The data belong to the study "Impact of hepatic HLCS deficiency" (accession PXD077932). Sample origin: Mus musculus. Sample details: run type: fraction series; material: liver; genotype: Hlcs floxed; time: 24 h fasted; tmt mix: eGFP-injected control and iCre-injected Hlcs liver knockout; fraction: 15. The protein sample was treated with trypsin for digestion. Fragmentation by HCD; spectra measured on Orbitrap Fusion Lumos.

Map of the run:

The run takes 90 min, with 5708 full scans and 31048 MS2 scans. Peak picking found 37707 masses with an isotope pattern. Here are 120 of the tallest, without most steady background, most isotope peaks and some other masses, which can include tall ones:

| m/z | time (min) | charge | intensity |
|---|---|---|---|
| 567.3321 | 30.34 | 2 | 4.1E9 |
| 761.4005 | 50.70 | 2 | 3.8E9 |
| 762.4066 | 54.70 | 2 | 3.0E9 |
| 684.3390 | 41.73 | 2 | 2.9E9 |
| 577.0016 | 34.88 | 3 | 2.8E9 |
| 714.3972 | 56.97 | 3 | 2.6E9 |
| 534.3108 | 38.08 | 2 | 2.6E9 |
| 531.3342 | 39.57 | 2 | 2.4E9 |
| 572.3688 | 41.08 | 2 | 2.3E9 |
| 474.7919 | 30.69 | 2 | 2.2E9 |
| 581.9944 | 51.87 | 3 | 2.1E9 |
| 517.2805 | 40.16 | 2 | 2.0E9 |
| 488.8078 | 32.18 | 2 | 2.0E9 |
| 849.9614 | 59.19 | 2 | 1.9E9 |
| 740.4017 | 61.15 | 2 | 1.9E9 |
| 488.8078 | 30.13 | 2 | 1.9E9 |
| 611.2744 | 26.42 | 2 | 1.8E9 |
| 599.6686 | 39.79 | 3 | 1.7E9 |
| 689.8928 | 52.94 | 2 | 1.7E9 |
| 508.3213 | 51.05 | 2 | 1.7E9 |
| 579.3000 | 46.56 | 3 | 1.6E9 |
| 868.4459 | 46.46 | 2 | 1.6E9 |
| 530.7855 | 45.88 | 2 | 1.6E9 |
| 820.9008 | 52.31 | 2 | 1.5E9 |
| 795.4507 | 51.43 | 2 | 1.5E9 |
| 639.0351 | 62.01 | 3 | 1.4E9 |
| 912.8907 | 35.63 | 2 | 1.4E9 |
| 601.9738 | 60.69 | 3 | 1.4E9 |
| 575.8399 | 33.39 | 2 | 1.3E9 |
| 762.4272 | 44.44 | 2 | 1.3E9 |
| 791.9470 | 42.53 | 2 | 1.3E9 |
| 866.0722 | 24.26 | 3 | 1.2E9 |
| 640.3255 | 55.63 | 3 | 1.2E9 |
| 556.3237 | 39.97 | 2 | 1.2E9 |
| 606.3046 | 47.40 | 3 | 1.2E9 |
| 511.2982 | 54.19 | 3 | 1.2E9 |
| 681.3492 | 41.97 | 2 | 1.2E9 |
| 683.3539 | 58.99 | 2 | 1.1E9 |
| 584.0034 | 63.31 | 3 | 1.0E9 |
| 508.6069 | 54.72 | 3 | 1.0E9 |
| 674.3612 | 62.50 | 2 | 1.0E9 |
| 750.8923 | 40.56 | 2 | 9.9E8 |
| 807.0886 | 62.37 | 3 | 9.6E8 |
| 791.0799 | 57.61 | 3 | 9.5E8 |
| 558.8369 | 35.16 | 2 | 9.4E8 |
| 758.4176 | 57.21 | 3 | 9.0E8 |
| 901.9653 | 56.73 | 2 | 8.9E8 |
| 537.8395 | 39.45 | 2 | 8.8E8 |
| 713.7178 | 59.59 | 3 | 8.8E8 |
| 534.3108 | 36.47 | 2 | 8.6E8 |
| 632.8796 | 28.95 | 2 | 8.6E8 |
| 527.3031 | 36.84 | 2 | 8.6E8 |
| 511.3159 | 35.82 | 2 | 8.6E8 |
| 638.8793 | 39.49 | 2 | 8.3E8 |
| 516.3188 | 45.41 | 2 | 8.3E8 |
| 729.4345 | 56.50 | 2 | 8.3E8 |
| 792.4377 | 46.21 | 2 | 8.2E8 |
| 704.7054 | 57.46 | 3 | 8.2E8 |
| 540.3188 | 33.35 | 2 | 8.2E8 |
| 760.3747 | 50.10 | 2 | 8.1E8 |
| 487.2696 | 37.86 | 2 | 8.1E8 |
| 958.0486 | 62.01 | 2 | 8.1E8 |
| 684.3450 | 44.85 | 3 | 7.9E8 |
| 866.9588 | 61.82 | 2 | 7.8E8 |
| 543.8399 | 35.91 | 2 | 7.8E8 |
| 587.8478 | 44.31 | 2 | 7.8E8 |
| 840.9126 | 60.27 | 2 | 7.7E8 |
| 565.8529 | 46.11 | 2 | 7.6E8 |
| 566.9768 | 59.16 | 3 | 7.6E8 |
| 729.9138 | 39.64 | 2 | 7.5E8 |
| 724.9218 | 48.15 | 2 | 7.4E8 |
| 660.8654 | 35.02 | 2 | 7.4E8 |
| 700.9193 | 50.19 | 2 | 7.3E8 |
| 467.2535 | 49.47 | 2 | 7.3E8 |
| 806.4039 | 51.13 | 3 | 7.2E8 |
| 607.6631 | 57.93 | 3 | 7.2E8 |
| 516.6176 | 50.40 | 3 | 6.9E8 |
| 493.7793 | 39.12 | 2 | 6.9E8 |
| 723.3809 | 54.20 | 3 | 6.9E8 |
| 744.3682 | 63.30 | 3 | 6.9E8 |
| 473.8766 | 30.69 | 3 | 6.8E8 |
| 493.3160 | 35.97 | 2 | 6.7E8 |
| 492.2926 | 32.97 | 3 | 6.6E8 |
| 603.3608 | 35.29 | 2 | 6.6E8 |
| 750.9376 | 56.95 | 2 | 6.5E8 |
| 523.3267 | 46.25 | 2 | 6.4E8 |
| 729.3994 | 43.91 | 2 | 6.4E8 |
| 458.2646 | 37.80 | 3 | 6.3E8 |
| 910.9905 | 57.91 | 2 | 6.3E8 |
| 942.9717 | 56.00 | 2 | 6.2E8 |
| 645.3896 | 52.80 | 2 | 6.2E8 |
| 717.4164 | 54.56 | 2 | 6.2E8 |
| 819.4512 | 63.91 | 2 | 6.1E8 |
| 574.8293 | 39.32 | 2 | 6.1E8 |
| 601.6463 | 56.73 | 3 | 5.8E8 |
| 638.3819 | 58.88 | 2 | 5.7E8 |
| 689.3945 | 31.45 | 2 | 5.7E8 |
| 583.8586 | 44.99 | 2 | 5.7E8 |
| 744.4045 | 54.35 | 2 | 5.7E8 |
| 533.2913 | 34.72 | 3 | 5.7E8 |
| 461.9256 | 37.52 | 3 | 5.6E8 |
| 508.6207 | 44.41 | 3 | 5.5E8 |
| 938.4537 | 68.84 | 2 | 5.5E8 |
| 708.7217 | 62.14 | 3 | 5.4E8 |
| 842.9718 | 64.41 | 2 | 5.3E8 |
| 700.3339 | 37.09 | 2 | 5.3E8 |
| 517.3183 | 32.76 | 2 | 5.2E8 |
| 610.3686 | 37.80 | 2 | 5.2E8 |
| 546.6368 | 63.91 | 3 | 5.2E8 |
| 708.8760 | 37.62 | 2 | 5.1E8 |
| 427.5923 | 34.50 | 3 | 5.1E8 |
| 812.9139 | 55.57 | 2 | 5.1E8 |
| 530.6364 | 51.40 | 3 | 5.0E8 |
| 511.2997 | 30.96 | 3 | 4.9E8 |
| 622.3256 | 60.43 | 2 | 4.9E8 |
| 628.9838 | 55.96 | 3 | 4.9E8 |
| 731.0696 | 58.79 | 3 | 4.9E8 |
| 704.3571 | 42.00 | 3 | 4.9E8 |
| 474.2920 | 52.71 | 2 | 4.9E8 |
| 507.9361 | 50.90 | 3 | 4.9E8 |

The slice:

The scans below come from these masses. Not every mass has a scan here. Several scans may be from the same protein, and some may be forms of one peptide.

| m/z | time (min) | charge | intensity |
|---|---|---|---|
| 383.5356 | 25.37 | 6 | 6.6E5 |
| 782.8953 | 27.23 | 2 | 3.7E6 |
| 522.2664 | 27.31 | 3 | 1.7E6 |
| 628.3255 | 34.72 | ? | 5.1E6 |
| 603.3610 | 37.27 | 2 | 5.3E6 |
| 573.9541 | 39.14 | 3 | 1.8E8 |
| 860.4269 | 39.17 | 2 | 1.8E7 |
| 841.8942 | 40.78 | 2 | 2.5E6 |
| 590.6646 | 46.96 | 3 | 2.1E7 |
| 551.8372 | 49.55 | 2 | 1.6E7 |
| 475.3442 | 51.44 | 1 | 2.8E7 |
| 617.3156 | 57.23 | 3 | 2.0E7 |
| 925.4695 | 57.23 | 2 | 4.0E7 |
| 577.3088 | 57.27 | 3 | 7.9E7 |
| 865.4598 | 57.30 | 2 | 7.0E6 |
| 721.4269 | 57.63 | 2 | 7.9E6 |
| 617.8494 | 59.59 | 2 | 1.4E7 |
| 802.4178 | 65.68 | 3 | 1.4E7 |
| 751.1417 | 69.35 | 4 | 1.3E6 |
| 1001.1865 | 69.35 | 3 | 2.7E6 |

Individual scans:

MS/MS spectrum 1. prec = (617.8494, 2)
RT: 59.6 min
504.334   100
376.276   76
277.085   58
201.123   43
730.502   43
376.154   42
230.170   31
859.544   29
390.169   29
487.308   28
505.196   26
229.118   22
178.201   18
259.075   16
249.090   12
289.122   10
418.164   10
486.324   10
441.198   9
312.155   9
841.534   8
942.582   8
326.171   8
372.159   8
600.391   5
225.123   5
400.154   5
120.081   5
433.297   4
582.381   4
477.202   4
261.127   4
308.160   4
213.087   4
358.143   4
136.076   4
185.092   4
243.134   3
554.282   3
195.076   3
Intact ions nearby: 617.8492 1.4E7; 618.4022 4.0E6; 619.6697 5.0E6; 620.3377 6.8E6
Assigned peaks: 376.276 -> y1 +K(tmt) | 504.334 -> y2 +Q | 730.502 -> y4 +LL | 859.544 -> y5 +E | 229.118 -> b2 +DI | 376.154 -> b3 +M(ox) | 505.196 -> b4 +E | 486.324 -> y2-H2O | 487.308 -> y2-NH3 | 600.391 -> y3-NH3 | 841.534 -> y5-H2O | 942.582 -> y6-CH4SO | 312.155 -> b3-CH4SO | 358.143 -> b3-H2O | 441.198 -> b4-CH4SO | 554.282 -> b5-CH4SO | 201.123 -> a2 | 477.202 -> a4 | 225.123 -> internal-EL-H2O | 243.134 -> internal-EL | 249.090 -> internal-M(ox)E-CO | 259.075 -> internal-M(ox)E-H2O | 261.127 -> internal-IM(ox) | 277.085 -> internal-M(ox)E | 372.159 -> internal-IM(ox)E-H2O | 390.169 -> internal-IM(ox)E | 230.170 -> cleaved tag
Matches:
1) DIM(ox)ELLQK(tmt) (0.99)

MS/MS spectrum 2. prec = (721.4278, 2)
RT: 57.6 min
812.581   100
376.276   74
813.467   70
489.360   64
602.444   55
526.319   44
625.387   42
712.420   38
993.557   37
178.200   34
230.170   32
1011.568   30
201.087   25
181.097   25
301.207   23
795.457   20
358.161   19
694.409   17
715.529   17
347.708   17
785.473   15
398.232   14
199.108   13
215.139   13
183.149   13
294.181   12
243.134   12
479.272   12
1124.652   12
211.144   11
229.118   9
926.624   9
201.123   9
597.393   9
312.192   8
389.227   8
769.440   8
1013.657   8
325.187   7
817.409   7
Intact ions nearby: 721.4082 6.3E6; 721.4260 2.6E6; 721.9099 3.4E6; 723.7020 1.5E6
Assigned peaks: 376.276 -> y1 +K(tmt) | 489.360 -> y2 +L | 602.444 -> y3 +L | 715.529 -> y4 +L | 812.581 -> y5 +P | 926.624 -> y6 +N | 1013.657 -> y7 +S | 243.134 -> b2 +IE | 358.161 -> b3 +D | 215.139 -> a2 | 712.420 -> prec-H2O^2 | 183.149 -> internal-PL-CO | 211.144 -> internal-PL | 325.187 -> internal-NPL | 230.170 -> cleaved tag
Matches:
1) IEDASNPLLLK(tmt) (0.99)

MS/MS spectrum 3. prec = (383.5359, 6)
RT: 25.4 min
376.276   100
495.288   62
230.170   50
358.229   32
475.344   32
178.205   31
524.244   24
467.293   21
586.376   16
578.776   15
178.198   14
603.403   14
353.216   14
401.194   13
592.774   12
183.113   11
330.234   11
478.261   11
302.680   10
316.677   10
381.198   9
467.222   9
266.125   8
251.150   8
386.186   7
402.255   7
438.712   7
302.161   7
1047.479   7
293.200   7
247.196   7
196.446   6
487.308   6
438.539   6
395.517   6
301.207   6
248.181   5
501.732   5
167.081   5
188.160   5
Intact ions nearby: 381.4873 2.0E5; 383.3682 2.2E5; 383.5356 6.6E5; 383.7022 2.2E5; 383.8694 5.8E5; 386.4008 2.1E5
Assigned peaks: 376.276 -> y1 +K(tmt) | 475.344 -> y2 +V | 603.403 -> y3 +Q | 358.229 -> b1 +(tmt)-Q | 495.288 -> b2 +H | 316.677 -> b3^2 +H | 381.198 -> b4^2 +E | 438.712 -> b5^2 +D | 467.222 -> b6^2 +G | 1047.479 -> b7 +N | 524.244 -> b7^2 | 592.774 -> b8^2 +H | 395.517 -> b8^3 | 586.376 -> y3-NH3 | 478.261 -> b2-NH3 | 330.234 -> a1 | 467.293 -> a2 | 251.150 -> internal-LH | 266.125 -> internal-HQ | 230.170 -> cleaved tag
Matches:
1) (tmt)-QHHEDGNHQMLHQVK(tmt) (0.99)

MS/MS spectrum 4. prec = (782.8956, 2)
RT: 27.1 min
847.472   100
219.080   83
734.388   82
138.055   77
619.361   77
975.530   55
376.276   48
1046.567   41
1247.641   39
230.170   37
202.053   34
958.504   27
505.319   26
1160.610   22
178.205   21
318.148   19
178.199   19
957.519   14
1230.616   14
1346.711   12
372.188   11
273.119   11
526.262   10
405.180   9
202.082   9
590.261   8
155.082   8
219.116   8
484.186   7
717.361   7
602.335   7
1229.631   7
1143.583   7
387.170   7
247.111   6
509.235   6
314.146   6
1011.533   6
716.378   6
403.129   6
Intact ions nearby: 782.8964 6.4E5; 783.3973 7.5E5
Assigned peaks: 376.276 -> y1 +K(tmt) | 505.319 -> y2 +E | 619.361 -> y3 +N | 734.388 -> y4 +D | 847.472 -> y5 +L | 975.530 -> y6 +Q | 1046.567 -> y7 +A | 1160.610 -> y8 +N | 1247.641 -> y9 +S | 1346.711 -> y10 +V | 219.080 -> b2 +AM(ox) | 318.148 -> b3 +V | 405.180 -> b4 +S | 590.261 -> b6 +NA | 602.335 -> y3-NH3 | 716.378 -> y4-H2O | 717.361 -> y4-NH3 | 957.519 -> y6-H2O | 958.504 -> y6-NH3 | 1143.583 -> y8-NH3 | 1229.631 -> y9-H2O | 1230.616 -> y9-NH3 | 155.082 -> b2-CH4SO | 387.170 -> b4-H2O | 526.262 -> b6-CH4SO | 202.082 -> internal-SN | 219.116 -> internal-M(ox)V-CO | 247.111 -> internal-M(ox)V | 273.119 -> internal-SNA | 314.146 -> internal-NAQ | 372.188 -> internal-VSNA | 230.170 -> cleaved tag
Matches:
1) AM(ox)VSNAQLDNEK(tmt) (0.99)

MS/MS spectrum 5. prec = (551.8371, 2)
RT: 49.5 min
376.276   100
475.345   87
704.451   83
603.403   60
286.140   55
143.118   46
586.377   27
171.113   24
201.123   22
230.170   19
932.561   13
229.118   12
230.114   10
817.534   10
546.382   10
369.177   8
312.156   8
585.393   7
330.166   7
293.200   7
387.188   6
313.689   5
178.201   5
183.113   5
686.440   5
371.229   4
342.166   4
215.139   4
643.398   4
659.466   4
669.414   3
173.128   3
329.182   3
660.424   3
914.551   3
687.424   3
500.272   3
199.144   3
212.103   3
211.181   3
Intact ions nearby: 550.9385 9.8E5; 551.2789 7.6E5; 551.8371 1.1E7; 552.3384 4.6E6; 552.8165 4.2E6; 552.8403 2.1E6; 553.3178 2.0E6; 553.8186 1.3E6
Assigned peaks: 376.276 -> y1 +K(tmt) | 475.345 -> y2 +V | 603.403 -> y3 +Q | 704.451 -> y4 +T | 817.534 -> y5 +L | 932.561 -> y6 +D | 171.113 -> b2 +GI | 286.140 -> b3 +D | 500.272 -> b5 +LT | 585.393 -> y3-H2O | 586.377 -> y3-NH3 | 686.440 -> y4-H2O | 687.424 -> y4-NH3 | 914.551 -> y6-H2O | 143.118 -> a2 | 201.123 -> internal-ID-CO | 212.103 -> internal-TQ-H2O | 215.139 -> internal-LT | 229.118 -> internal-ID | 230.114 -> internal-TQ | 312.156 -> internal-DLT-H2O | 329.182 -> internal-TQV | 330.166 -> internal-DLT | 230.170 -> cleaved tag
Matches:
1) GIDLTQVK(tmt) (0.99)

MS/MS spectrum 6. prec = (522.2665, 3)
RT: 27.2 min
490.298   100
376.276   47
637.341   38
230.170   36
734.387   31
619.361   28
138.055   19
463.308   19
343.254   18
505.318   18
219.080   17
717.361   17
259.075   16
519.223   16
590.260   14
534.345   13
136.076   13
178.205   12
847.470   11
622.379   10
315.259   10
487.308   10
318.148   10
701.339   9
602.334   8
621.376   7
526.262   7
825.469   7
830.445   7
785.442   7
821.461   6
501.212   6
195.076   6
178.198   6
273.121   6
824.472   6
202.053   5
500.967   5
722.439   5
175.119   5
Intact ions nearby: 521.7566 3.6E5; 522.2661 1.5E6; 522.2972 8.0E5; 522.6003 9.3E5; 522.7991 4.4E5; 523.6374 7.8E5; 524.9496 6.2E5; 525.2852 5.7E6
The same neutral mass as scan 4, at another charge and at about the same time. The peaks in common include that scan's b2, b3, b6, y1, y2, y3, y4 and y5.
Assigned peaks: 376.276 -> y1 +K(tmt) | 505.318 -> y2 +E | 619.361 -> y3 +N | 734.387 -> y4 +D | 847.470 -> y5 +L | 219.080 -> b2 +AM(ox) | 318.148 -> b3 +V | 519.223 -> b5 +SN | 590.260 -> b6 +A | 487.308 -> y2-H2O | 602.334 -> y3-NH3 | 717.361 -> y4-NH3 | 830.445 -> y5-NH3 | 501.212 -> b5-H2O | 526.262 -> b6-CH4SO | 273.121 -> internal-SNA | 230.170 -> cleaved tag
Matches:
1) AM(ox)VSNAQLDNEK(tmt) (0.99)

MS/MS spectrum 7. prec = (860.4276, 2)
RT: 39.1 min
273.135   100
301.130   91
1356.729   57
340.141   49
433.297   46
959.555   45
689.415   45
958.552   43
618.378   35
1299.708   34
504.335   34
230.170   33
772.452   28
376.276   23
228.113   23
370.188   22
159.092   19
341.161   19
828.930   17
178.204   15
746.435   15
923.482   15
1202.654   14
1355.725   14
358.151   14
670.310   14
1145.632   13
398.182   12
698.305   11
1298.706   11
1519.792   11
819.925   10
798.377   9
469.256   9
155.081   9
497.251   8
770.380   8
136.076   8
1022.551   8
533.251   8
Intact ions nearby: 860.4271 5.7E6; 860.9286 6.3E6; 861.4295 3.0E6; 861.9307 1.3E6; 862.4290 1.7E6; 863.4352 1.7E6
Assigned peaks: 376.276 -> y1 +K(tmt) | 433.297 -> y2 +G | 504.335 -> y3 +A | 618.378 -> y4 +N | 689.415 -> y5 +A | 923.482 -> y7 +SM(ox) | 1022.551 -> y8 +V | 301.130 -> b2 +HY | 358.151 -> b3 +G | 698.305 -> b6 +PGW | 772.452 -> y6-CH4SO | 958.552 -> y8-CH4SO | 1298.706 -> y11-CH4SO | 1355.725 -> y12-CH4SO | 340.141 -> b3-H2O | 273.135 -> a2 | 670.310 -> a6 | 155.081 -> internal-GP | 341.161 -> internal-PGW | 398.182 -> internal-GPGW | 136.076 -> Imm-Y | 159.092 -> Imm-W | 230.170 -> cleaved tag | 959.555 -> y8-CH4SO iso1
Matches:
1) HYGPGWVSM(ox)ANAGK(tmt) (0.99)

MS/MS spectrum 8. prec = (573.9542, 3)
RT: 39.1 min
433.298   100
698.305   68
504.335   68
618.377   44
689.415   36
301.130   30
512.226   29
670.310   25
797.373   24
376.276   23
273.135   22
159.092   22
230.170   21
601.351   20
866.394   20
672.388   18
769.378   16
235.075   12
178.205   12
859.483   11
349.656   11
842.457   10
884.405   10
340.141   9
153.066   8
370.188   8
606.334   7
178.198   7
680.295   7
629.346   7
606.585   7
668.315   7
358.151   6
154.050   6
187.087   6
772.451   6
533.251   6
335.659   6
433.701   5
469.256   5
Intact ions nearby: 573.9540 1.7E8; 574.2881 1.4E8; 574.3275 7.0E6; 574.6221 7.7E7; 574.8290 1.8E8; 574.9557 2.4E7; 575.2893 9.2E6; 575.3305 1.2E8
The same neutral mass as scan 7, in a different charge state and at about the same time. The peaks in common include that scan's b2, b3, b6, y1, y2, y3, y4 and y5.
Assigned peaks: 376.276 -> y1 +K(tmt) | 433.298 -> y2 +G | 504.335 -> y3 +A | 618.377 -> y4 +N | 689.415 -> y5 +A | 301.130 -> b2 +HY | 358.151 -> b3 +G | 512.226 -> b5 +PG | 698.305 -> b6 +W | 349.656 -> b6^2 | 797.373 -> b7 +V | 884.405 -> b8 +S | 601.351 -> y4-NH3 | 672.388 -> y5-NH3 | 772.451 -> y6-CH4SO | 859.483 -> y7-CH4SO | 340.141 -> b3-H2O | 680.295 -> b6-H2O | 866.394 -> b8-H2O | 433.701 -> b8-H2O^2 | 273.135 -> a2 | 670.310 -> a6 | 769.378 -> a7 | 235.075 -> internal-SM(ox) | 159.092 -> Imm-W | 230.170 -> cleaved tag
Matches:
1) HYGPGWVSM(ox)ANAGK(tmt) (0.99)

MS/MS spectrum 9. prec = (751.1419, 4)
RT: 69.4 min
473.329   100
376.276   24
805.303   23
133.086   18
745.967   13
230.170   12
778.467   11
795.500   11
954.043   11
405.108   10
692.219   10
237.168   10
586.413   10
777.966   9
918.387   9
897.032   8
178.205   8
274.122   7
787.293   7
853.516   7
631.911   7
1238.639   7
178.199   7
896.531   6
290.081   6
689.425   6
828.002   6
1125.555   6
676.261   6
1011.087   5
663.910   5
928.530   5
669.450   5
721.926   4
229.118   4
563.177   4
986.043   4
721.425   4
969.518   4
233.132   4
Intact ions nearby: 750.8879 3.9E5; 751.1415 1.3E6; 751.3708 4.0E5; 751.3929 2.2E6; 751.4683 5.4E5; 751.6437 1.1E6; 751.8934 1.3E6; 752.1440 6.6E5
Assigned peaks: 376.276 -> y1 +K(tmt) | 473.329 -> y2 +P | 237.168 -> y2^2 | 586.413 -> y3 +I | 663.910 -> y9^2 | 721.425 -> y10^2 +D | 777.966 -> y11^2 +L | 928.530 -> y14^2 +SDV | 986.043 -> y15^2 +D | 274.122 -> b2 +IC(cam) | 676.261 -> b6 | 805.303 -> b7 +E | 918.387 -> b8 +I | 669.450 -> y4-CH4SO | 631.911 -> y9-CH4SO^2 | 689.425 -> y10-CH4SO^2 | 745.967 -> y11-CH4SO^2 | 896.531 -> y14-CH4SO^2 | 954.043 -> y15-CH4SO^2 | 787.293 -> b7-H2O | 229.118 -> internal-LD | 290.081 -> internal-C(cam)E | 405.108 -> internal-C(cam)ED | 230.170 -> cleaved tag | 721.926 -> y10^2 iso1 | 778.467 -> y11^2 iso1 | 897.032 -> y14-CH4SO^2 iso1
Matches:
1) IC(cam)EDSAEILDSDVLDRPLNIM(ox)IPK(tmt) (0.95)

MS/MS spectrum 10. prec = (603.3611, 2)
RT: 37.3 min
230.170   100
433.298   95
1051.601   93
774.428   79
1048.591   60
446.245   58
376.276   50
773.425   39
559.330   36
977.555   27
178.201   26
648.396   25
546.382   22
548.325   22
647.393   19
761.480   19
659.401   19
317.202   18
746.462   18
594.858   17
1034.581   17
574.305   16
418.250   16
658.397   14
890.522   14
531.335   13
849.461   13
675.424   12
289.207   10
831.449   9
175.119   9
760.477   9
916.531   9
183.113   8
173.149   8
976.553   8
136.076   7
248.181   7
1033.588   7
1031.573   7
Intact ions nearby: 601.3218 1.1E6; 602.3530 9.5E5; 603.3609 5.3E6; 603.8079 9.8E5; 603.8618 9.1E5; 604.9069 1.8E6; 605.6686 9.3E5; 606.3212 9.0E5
Assigned peaks: 376.276 -> y1 +K(tmt) | 433.298 -> y2 +G | 548.325 -> y3 +D | 647.393 -> y4 +V | 760.477 -> y5 +I | 317.202 -> b1 +(tmt)-S | 446.245 -> b2 +E | 559.330 -> b3 +I | 658.397 -> b4 +V | 773.425 -> b5 +D | 289.207 -> a1 | 418.250 -> a2 | 531.335 -> a3 | 230.170 -> cleaved tag
Matches:
1) (tmt)-SEIVDGK(tmt) (0.99)

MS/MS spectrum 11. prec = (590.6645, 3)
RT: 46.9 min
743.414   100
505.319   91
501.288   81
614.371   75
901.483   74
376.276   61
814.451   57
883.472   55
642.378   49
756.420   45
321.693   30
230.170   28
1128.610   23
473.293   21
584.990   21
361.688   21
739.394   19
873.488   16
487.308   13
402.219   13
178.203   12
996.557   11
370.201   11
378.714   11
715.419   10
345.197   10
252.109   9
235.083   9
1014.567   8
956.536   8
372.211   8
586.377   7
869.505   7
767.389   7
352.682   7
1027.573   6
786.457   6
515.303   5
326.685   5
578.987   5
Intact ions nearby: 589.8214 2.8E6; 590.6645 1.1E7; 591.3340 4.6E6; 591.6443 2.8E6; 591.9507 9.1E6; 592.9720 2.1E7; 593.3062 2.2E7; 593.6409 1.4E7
Assigned peaks: 376.276 -> y1 +K(tmt) | 505.319 -> y2 +E | 642.378 -> y3 +H | 321.693 -> y3^2 | 756.420 -> y4 +N | 378.714 -> y4^2 | 869.505 -> y5 +I | 956.536 -> y6 +S | 1027.573 -> y7 +A | 345.197 -> b1 +(tmt)-D | 402.219 -> b2 +G | 501.288 -> b3 +V | 614.371 -> b4 +I | 743.414 -> b5 +E | 814.451 -> b6 +A | 901.483 -> b7 +S | 1014.567 -> b8 +I | 1128.610 -> b9 +N | 487.308 -> y2-H2O | 739.394 -> y4-NH3 | 370.201 -> y4-NH3^2 | 883.472 -> b7-H2O | 996.557 -> b8-H2O | 473.293 -> a3 | 586.377 -> a4 | 715.419 -> a5 | 786.457 -> a6 | 873.488 -> a7 | 584.990 -> prec-NH3^3 | 252.109 -> internal-NH | 230.170 -> cleaved tag
Matches:
1) (tmt)-DGVIEASINHEK(tmt) (0.99)

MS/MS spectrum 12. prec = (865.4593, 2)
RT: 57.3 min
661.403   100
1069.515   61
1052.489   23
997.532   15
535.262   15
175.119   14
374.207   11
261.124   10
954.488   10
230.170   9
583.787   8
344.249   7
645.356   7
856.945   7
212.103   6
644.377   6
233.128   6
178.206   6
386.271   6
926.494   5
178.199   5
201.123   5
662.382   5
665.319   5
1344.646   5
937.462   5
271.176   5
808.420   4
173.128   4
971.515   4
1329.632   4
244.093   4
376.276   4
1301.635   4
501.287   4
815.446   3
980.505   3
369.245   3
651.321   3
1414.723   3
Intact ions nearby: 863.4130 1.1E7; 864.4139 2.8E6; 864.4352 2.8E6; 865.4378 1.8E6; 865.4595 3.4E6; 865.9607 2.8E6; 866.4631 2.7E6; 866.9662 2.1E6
Assigned peaks: 175.119 -> y1 +R | 661.403 -> y5 | 1344.646 -> y10 | 386.271 -> b1 +(tmt)-R | 662.382 -> b3 +FE | 954.488 -> b5 +YE | 1069.515 -> b6 +D | 535.262 -> b6^2 | 583.787 -> b7^2 +P | 1329.632 -> b8 +Y | 665.319 -> b8^2 | 271.176 -> y2-NH3 | 644.377 -> b3-H2O | 645.356 -> b3-NH3 | 808.420 -> b4-NH3 | 937.462 -> b5-NH3 | 1052.489 -> b6-NH3 | 926.494 -> a5 | 1301.635 -> a8 | 856.945 -> prec-NH3^2 | 233.128 -> internal-PY-CO | 261.124 -> internal-PY | 374.207 -> internal-PYL | 230.170 -> cleaved tag
Matches:
1) (tmt)-RFEYEDPYLIR (0.99)

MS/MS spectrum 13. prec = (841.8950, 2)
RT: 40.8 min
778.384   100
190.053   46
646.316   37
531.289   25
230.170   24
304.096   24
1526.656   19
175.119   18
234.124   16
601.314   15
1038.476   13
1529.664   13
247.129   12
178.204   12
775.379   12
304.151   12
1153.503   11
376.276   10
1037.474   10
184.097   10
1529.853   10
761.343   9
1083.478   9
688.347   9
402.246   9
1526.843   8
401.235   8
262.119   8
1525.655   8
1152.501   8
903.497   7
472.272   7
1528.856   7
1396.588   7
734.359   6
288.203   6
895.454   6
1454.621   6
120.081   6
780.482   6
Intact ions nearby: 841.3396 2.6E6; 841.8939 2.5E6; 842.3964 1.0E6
Assigned peaks: 175.119 -> y1 +R | 288.203 -> y2 +L | 402.246 -> y3 +N | 531.289 -> y4 +E | 646.316 -> y5 +D | 761.343 -> y6 +N(deam) | 1396.588 -> y12 | 401.235 -> b2 +(tmt)-GN | 472.272 -> b3 +A | 601.314 -> b4 +E | 688.347 -> b5 +S | 775.379 -> b6 +S | 1037.474 -> b8 +FN(deam) | 1152.501 -> b9 +D | 120.081 -> Imm-F | 230.170 -> cleaved tag
Matches:
1) (tmt)-GNAESSFN(deam)DENLR (0.99)

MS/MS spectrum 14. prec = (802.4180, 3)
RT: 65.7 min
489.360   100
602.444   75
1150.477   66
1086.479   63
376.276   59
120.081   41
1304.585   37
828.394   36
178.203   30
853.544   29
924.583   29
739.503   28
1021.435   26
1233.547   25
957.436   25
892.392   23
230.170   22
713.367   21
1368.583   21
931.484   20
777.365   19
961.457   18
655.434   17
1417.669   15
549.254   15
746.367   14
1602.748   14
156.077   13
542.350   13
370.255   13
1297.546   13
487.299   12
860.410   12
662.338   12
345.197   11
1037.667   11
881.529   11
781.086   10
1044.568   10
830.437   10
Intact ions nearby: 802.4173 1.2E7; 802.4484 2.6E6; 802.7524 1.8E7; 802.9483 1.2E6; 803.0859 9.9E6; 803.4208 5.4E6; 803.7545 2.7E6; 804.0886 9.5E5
Assigned peaks: 376.276 -> y1 +K(tmt) | 489.360 -> y2 +I | 602.444 -> y3 +L | 739.503 -> y4 +H | 370.255 -> y4^2 | 853.544 -> y5 +N | 924.583 -> y6 +A | 1037.667 -> y7 +L | 345.197 -> b1 +(tmt)-D | 549.254 -> b3 +GM(ox) | 662.338 -> b4 +L | 777.365 -> b5 +D | 892.392 -> b6 +D | 1021.435 -> b7 +E | 1150.477 -> b8 +E | 1297.546 -> b9 +F | 1368.583 -> b10 +A | 713.367 -> b5-CH4SO | 828.394 -> b6-CH4SO | 957.436 -> b7-CH4SO | 1086.479 -> b8-CH4SO | 1233.547 -> b9-CH4SO | 1304.585 -> b10-CH4SO | 1417.669 -> b11-CH4SO | 1602.748 -> b13-CH4SO | 781.086 -> prec-CH4SO^3 | 120.081 -> Imm-F | 230.170 -> cleaved tag
Matches:
1) (tmt)-DGM(ox)LDDEEFALANHLIK(tmt) (0.99)

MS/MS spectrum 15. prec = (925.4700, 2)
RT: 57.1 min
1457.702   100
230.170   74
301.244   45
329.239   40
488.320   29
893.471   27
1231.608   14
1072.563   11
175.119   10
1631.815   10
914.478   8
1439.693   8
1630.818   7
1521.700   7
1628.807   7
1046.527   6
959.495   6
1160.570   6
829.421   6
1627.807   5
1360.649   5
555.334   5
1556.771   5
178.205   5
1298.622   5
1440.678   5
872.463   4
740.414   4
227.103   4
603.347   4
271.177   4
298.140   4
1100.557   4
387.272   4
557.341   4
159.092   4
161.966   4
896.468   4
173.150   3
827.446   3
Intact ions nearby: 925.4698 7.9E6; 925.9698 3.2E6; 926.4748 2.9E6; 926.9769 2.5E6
Assigned peaks: 175.119 -> y1 +R | 387.272 -> y3 +VI | 488.320 -> y4 +T | 603.347 -> y5 +D | 1521.700 -> y13 | 329.239 -> b1 +(tmt)-V | 555.334 -> b3 +PE | 740.414 -> b5 +AN | 827.446 -> b6 +S | 914.478 -> b7 +S | 1100.557 -> b8 +W | 271.177 -> y2-NH3 | 872.463 -> y7-CH4SO | 959.495 -> y8-CH4SO | 1046.527 -> y9-CH4SO | 1160.570 -> y10-CH4SO | 1231.608 -> y11-CH4SO | 1360.649 -> y12-CH4SO | 1457.702 -> y13-CH4SO | 896.468 -> b7-H2O | 1298.622 -> b10-CH4SO | 301.244 -> a1 | 1072.563 -> a8 | 893.471 -> prec-CH4SO^2 | 298.140 -> internal-PEA | 159.092 -> Imm-W | 230.170 -> cleaved tag
Matches:
1) (tmt)-VPEANSSWM(ox)DTVIR (0.99)

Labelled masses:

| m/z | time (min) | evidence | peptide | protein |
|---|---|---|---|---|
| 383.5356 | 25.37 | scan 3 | (tmt)-QHHEDGNHQMLHQVK(tmt) | Manba |
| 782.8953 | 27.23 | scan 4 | AM(ox)VSNAQLDNEK(tmt) | Lrrfip1 (or a close relative) |
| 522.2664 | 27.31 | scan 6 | AM(ox)VSNAQLDNEK(tmt) | Lrrfip1 (or a close relative) |
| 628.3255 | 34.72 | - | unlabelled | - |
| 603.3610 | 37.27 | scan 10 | (tmt)-SEIVDGK(tmt) | Manba |
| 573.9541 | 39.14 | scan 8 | HYGPGWVSM(ox)ANAGK(tmt) | Ppib |
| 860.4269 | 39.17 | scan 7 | HYGPGWVSM(ox)ANAGK(tmt) | Ppib |
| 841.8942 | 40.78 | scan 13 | (tmt)-GNAESSFN(deam)DENLR | Cyp2d10 |
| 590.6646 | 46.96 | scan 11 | (tmt)-DGVIEASINHEK(tmt) | Psmd3 |
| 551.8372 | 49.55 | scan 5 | GIDLTQVK(tmt) | Dlat |
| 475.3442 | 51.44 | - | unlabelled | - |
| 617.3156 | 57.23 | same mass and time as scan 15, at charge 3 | (tmt)-VPEANSSWM(ox)DTVIR | Dlat |
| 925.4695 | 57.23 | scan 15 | (tmt)-VPEANSSWM(ox)DTVIR | Dlat |
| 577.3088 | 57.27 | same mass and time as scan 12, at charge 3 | (tmt)-RFEYEDPYLIR | Cyp2d10 (or a close relative) |
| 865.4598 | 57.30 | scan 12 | (tmt)-RFEYEDPYLIR | Cyp2d10 (or a close relative) |
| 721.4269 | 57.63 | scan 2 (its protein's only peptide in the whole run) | IEDASNPLLLK(tmt) | Mapkapk2 (rests on one peptide) |
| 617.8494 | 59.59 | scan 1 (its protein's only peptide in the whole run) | DIM(ox)ELLQK(tmt) | Ugt3a1 (rests on one peptide) |
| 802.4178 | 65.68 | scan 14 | (tmt)-DGM(ox)LDDEEFALANHLIK(tmt) | Ehd3 |
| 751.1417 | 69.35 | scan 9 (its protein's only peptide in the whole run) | IC(cam)EDSAEILDSDVLDRPLNIM(ox)IPK(tmt) | Tnpo1 (rests on one peptide) |
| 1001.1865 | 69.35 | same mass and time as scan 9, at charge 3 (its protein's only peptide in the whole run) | IC(cam)EDSAEILDSDVLDRPLNIM(ox)IPK(tmt) | Tnpo1 (rests on one peptide) |

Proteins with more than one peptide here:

- Scans 3 and 10: 2 peptides of Beta-mannosidase (Manba, Q8K2I4). These scans cover residues 586-600 and 642-648 of its 879 residues.
- Scans 5 and 15: 2 peptides of Dihydrolipoyllysine-residue acetyltransferase component of pyruvate dehydrogenase complex, mitochondrial (Dlat, Q8BMF4). These scans cover residues 364-371 and 486-499 of its 642 residues.
- Scans 12 and 13: 2 peptides of Cytochrome P450 2D10 (Cyp2d10, P24456). These scans cover residues 197-207 and 287-299 of its 504 residues. 1 of the peptides could also come from a close relative.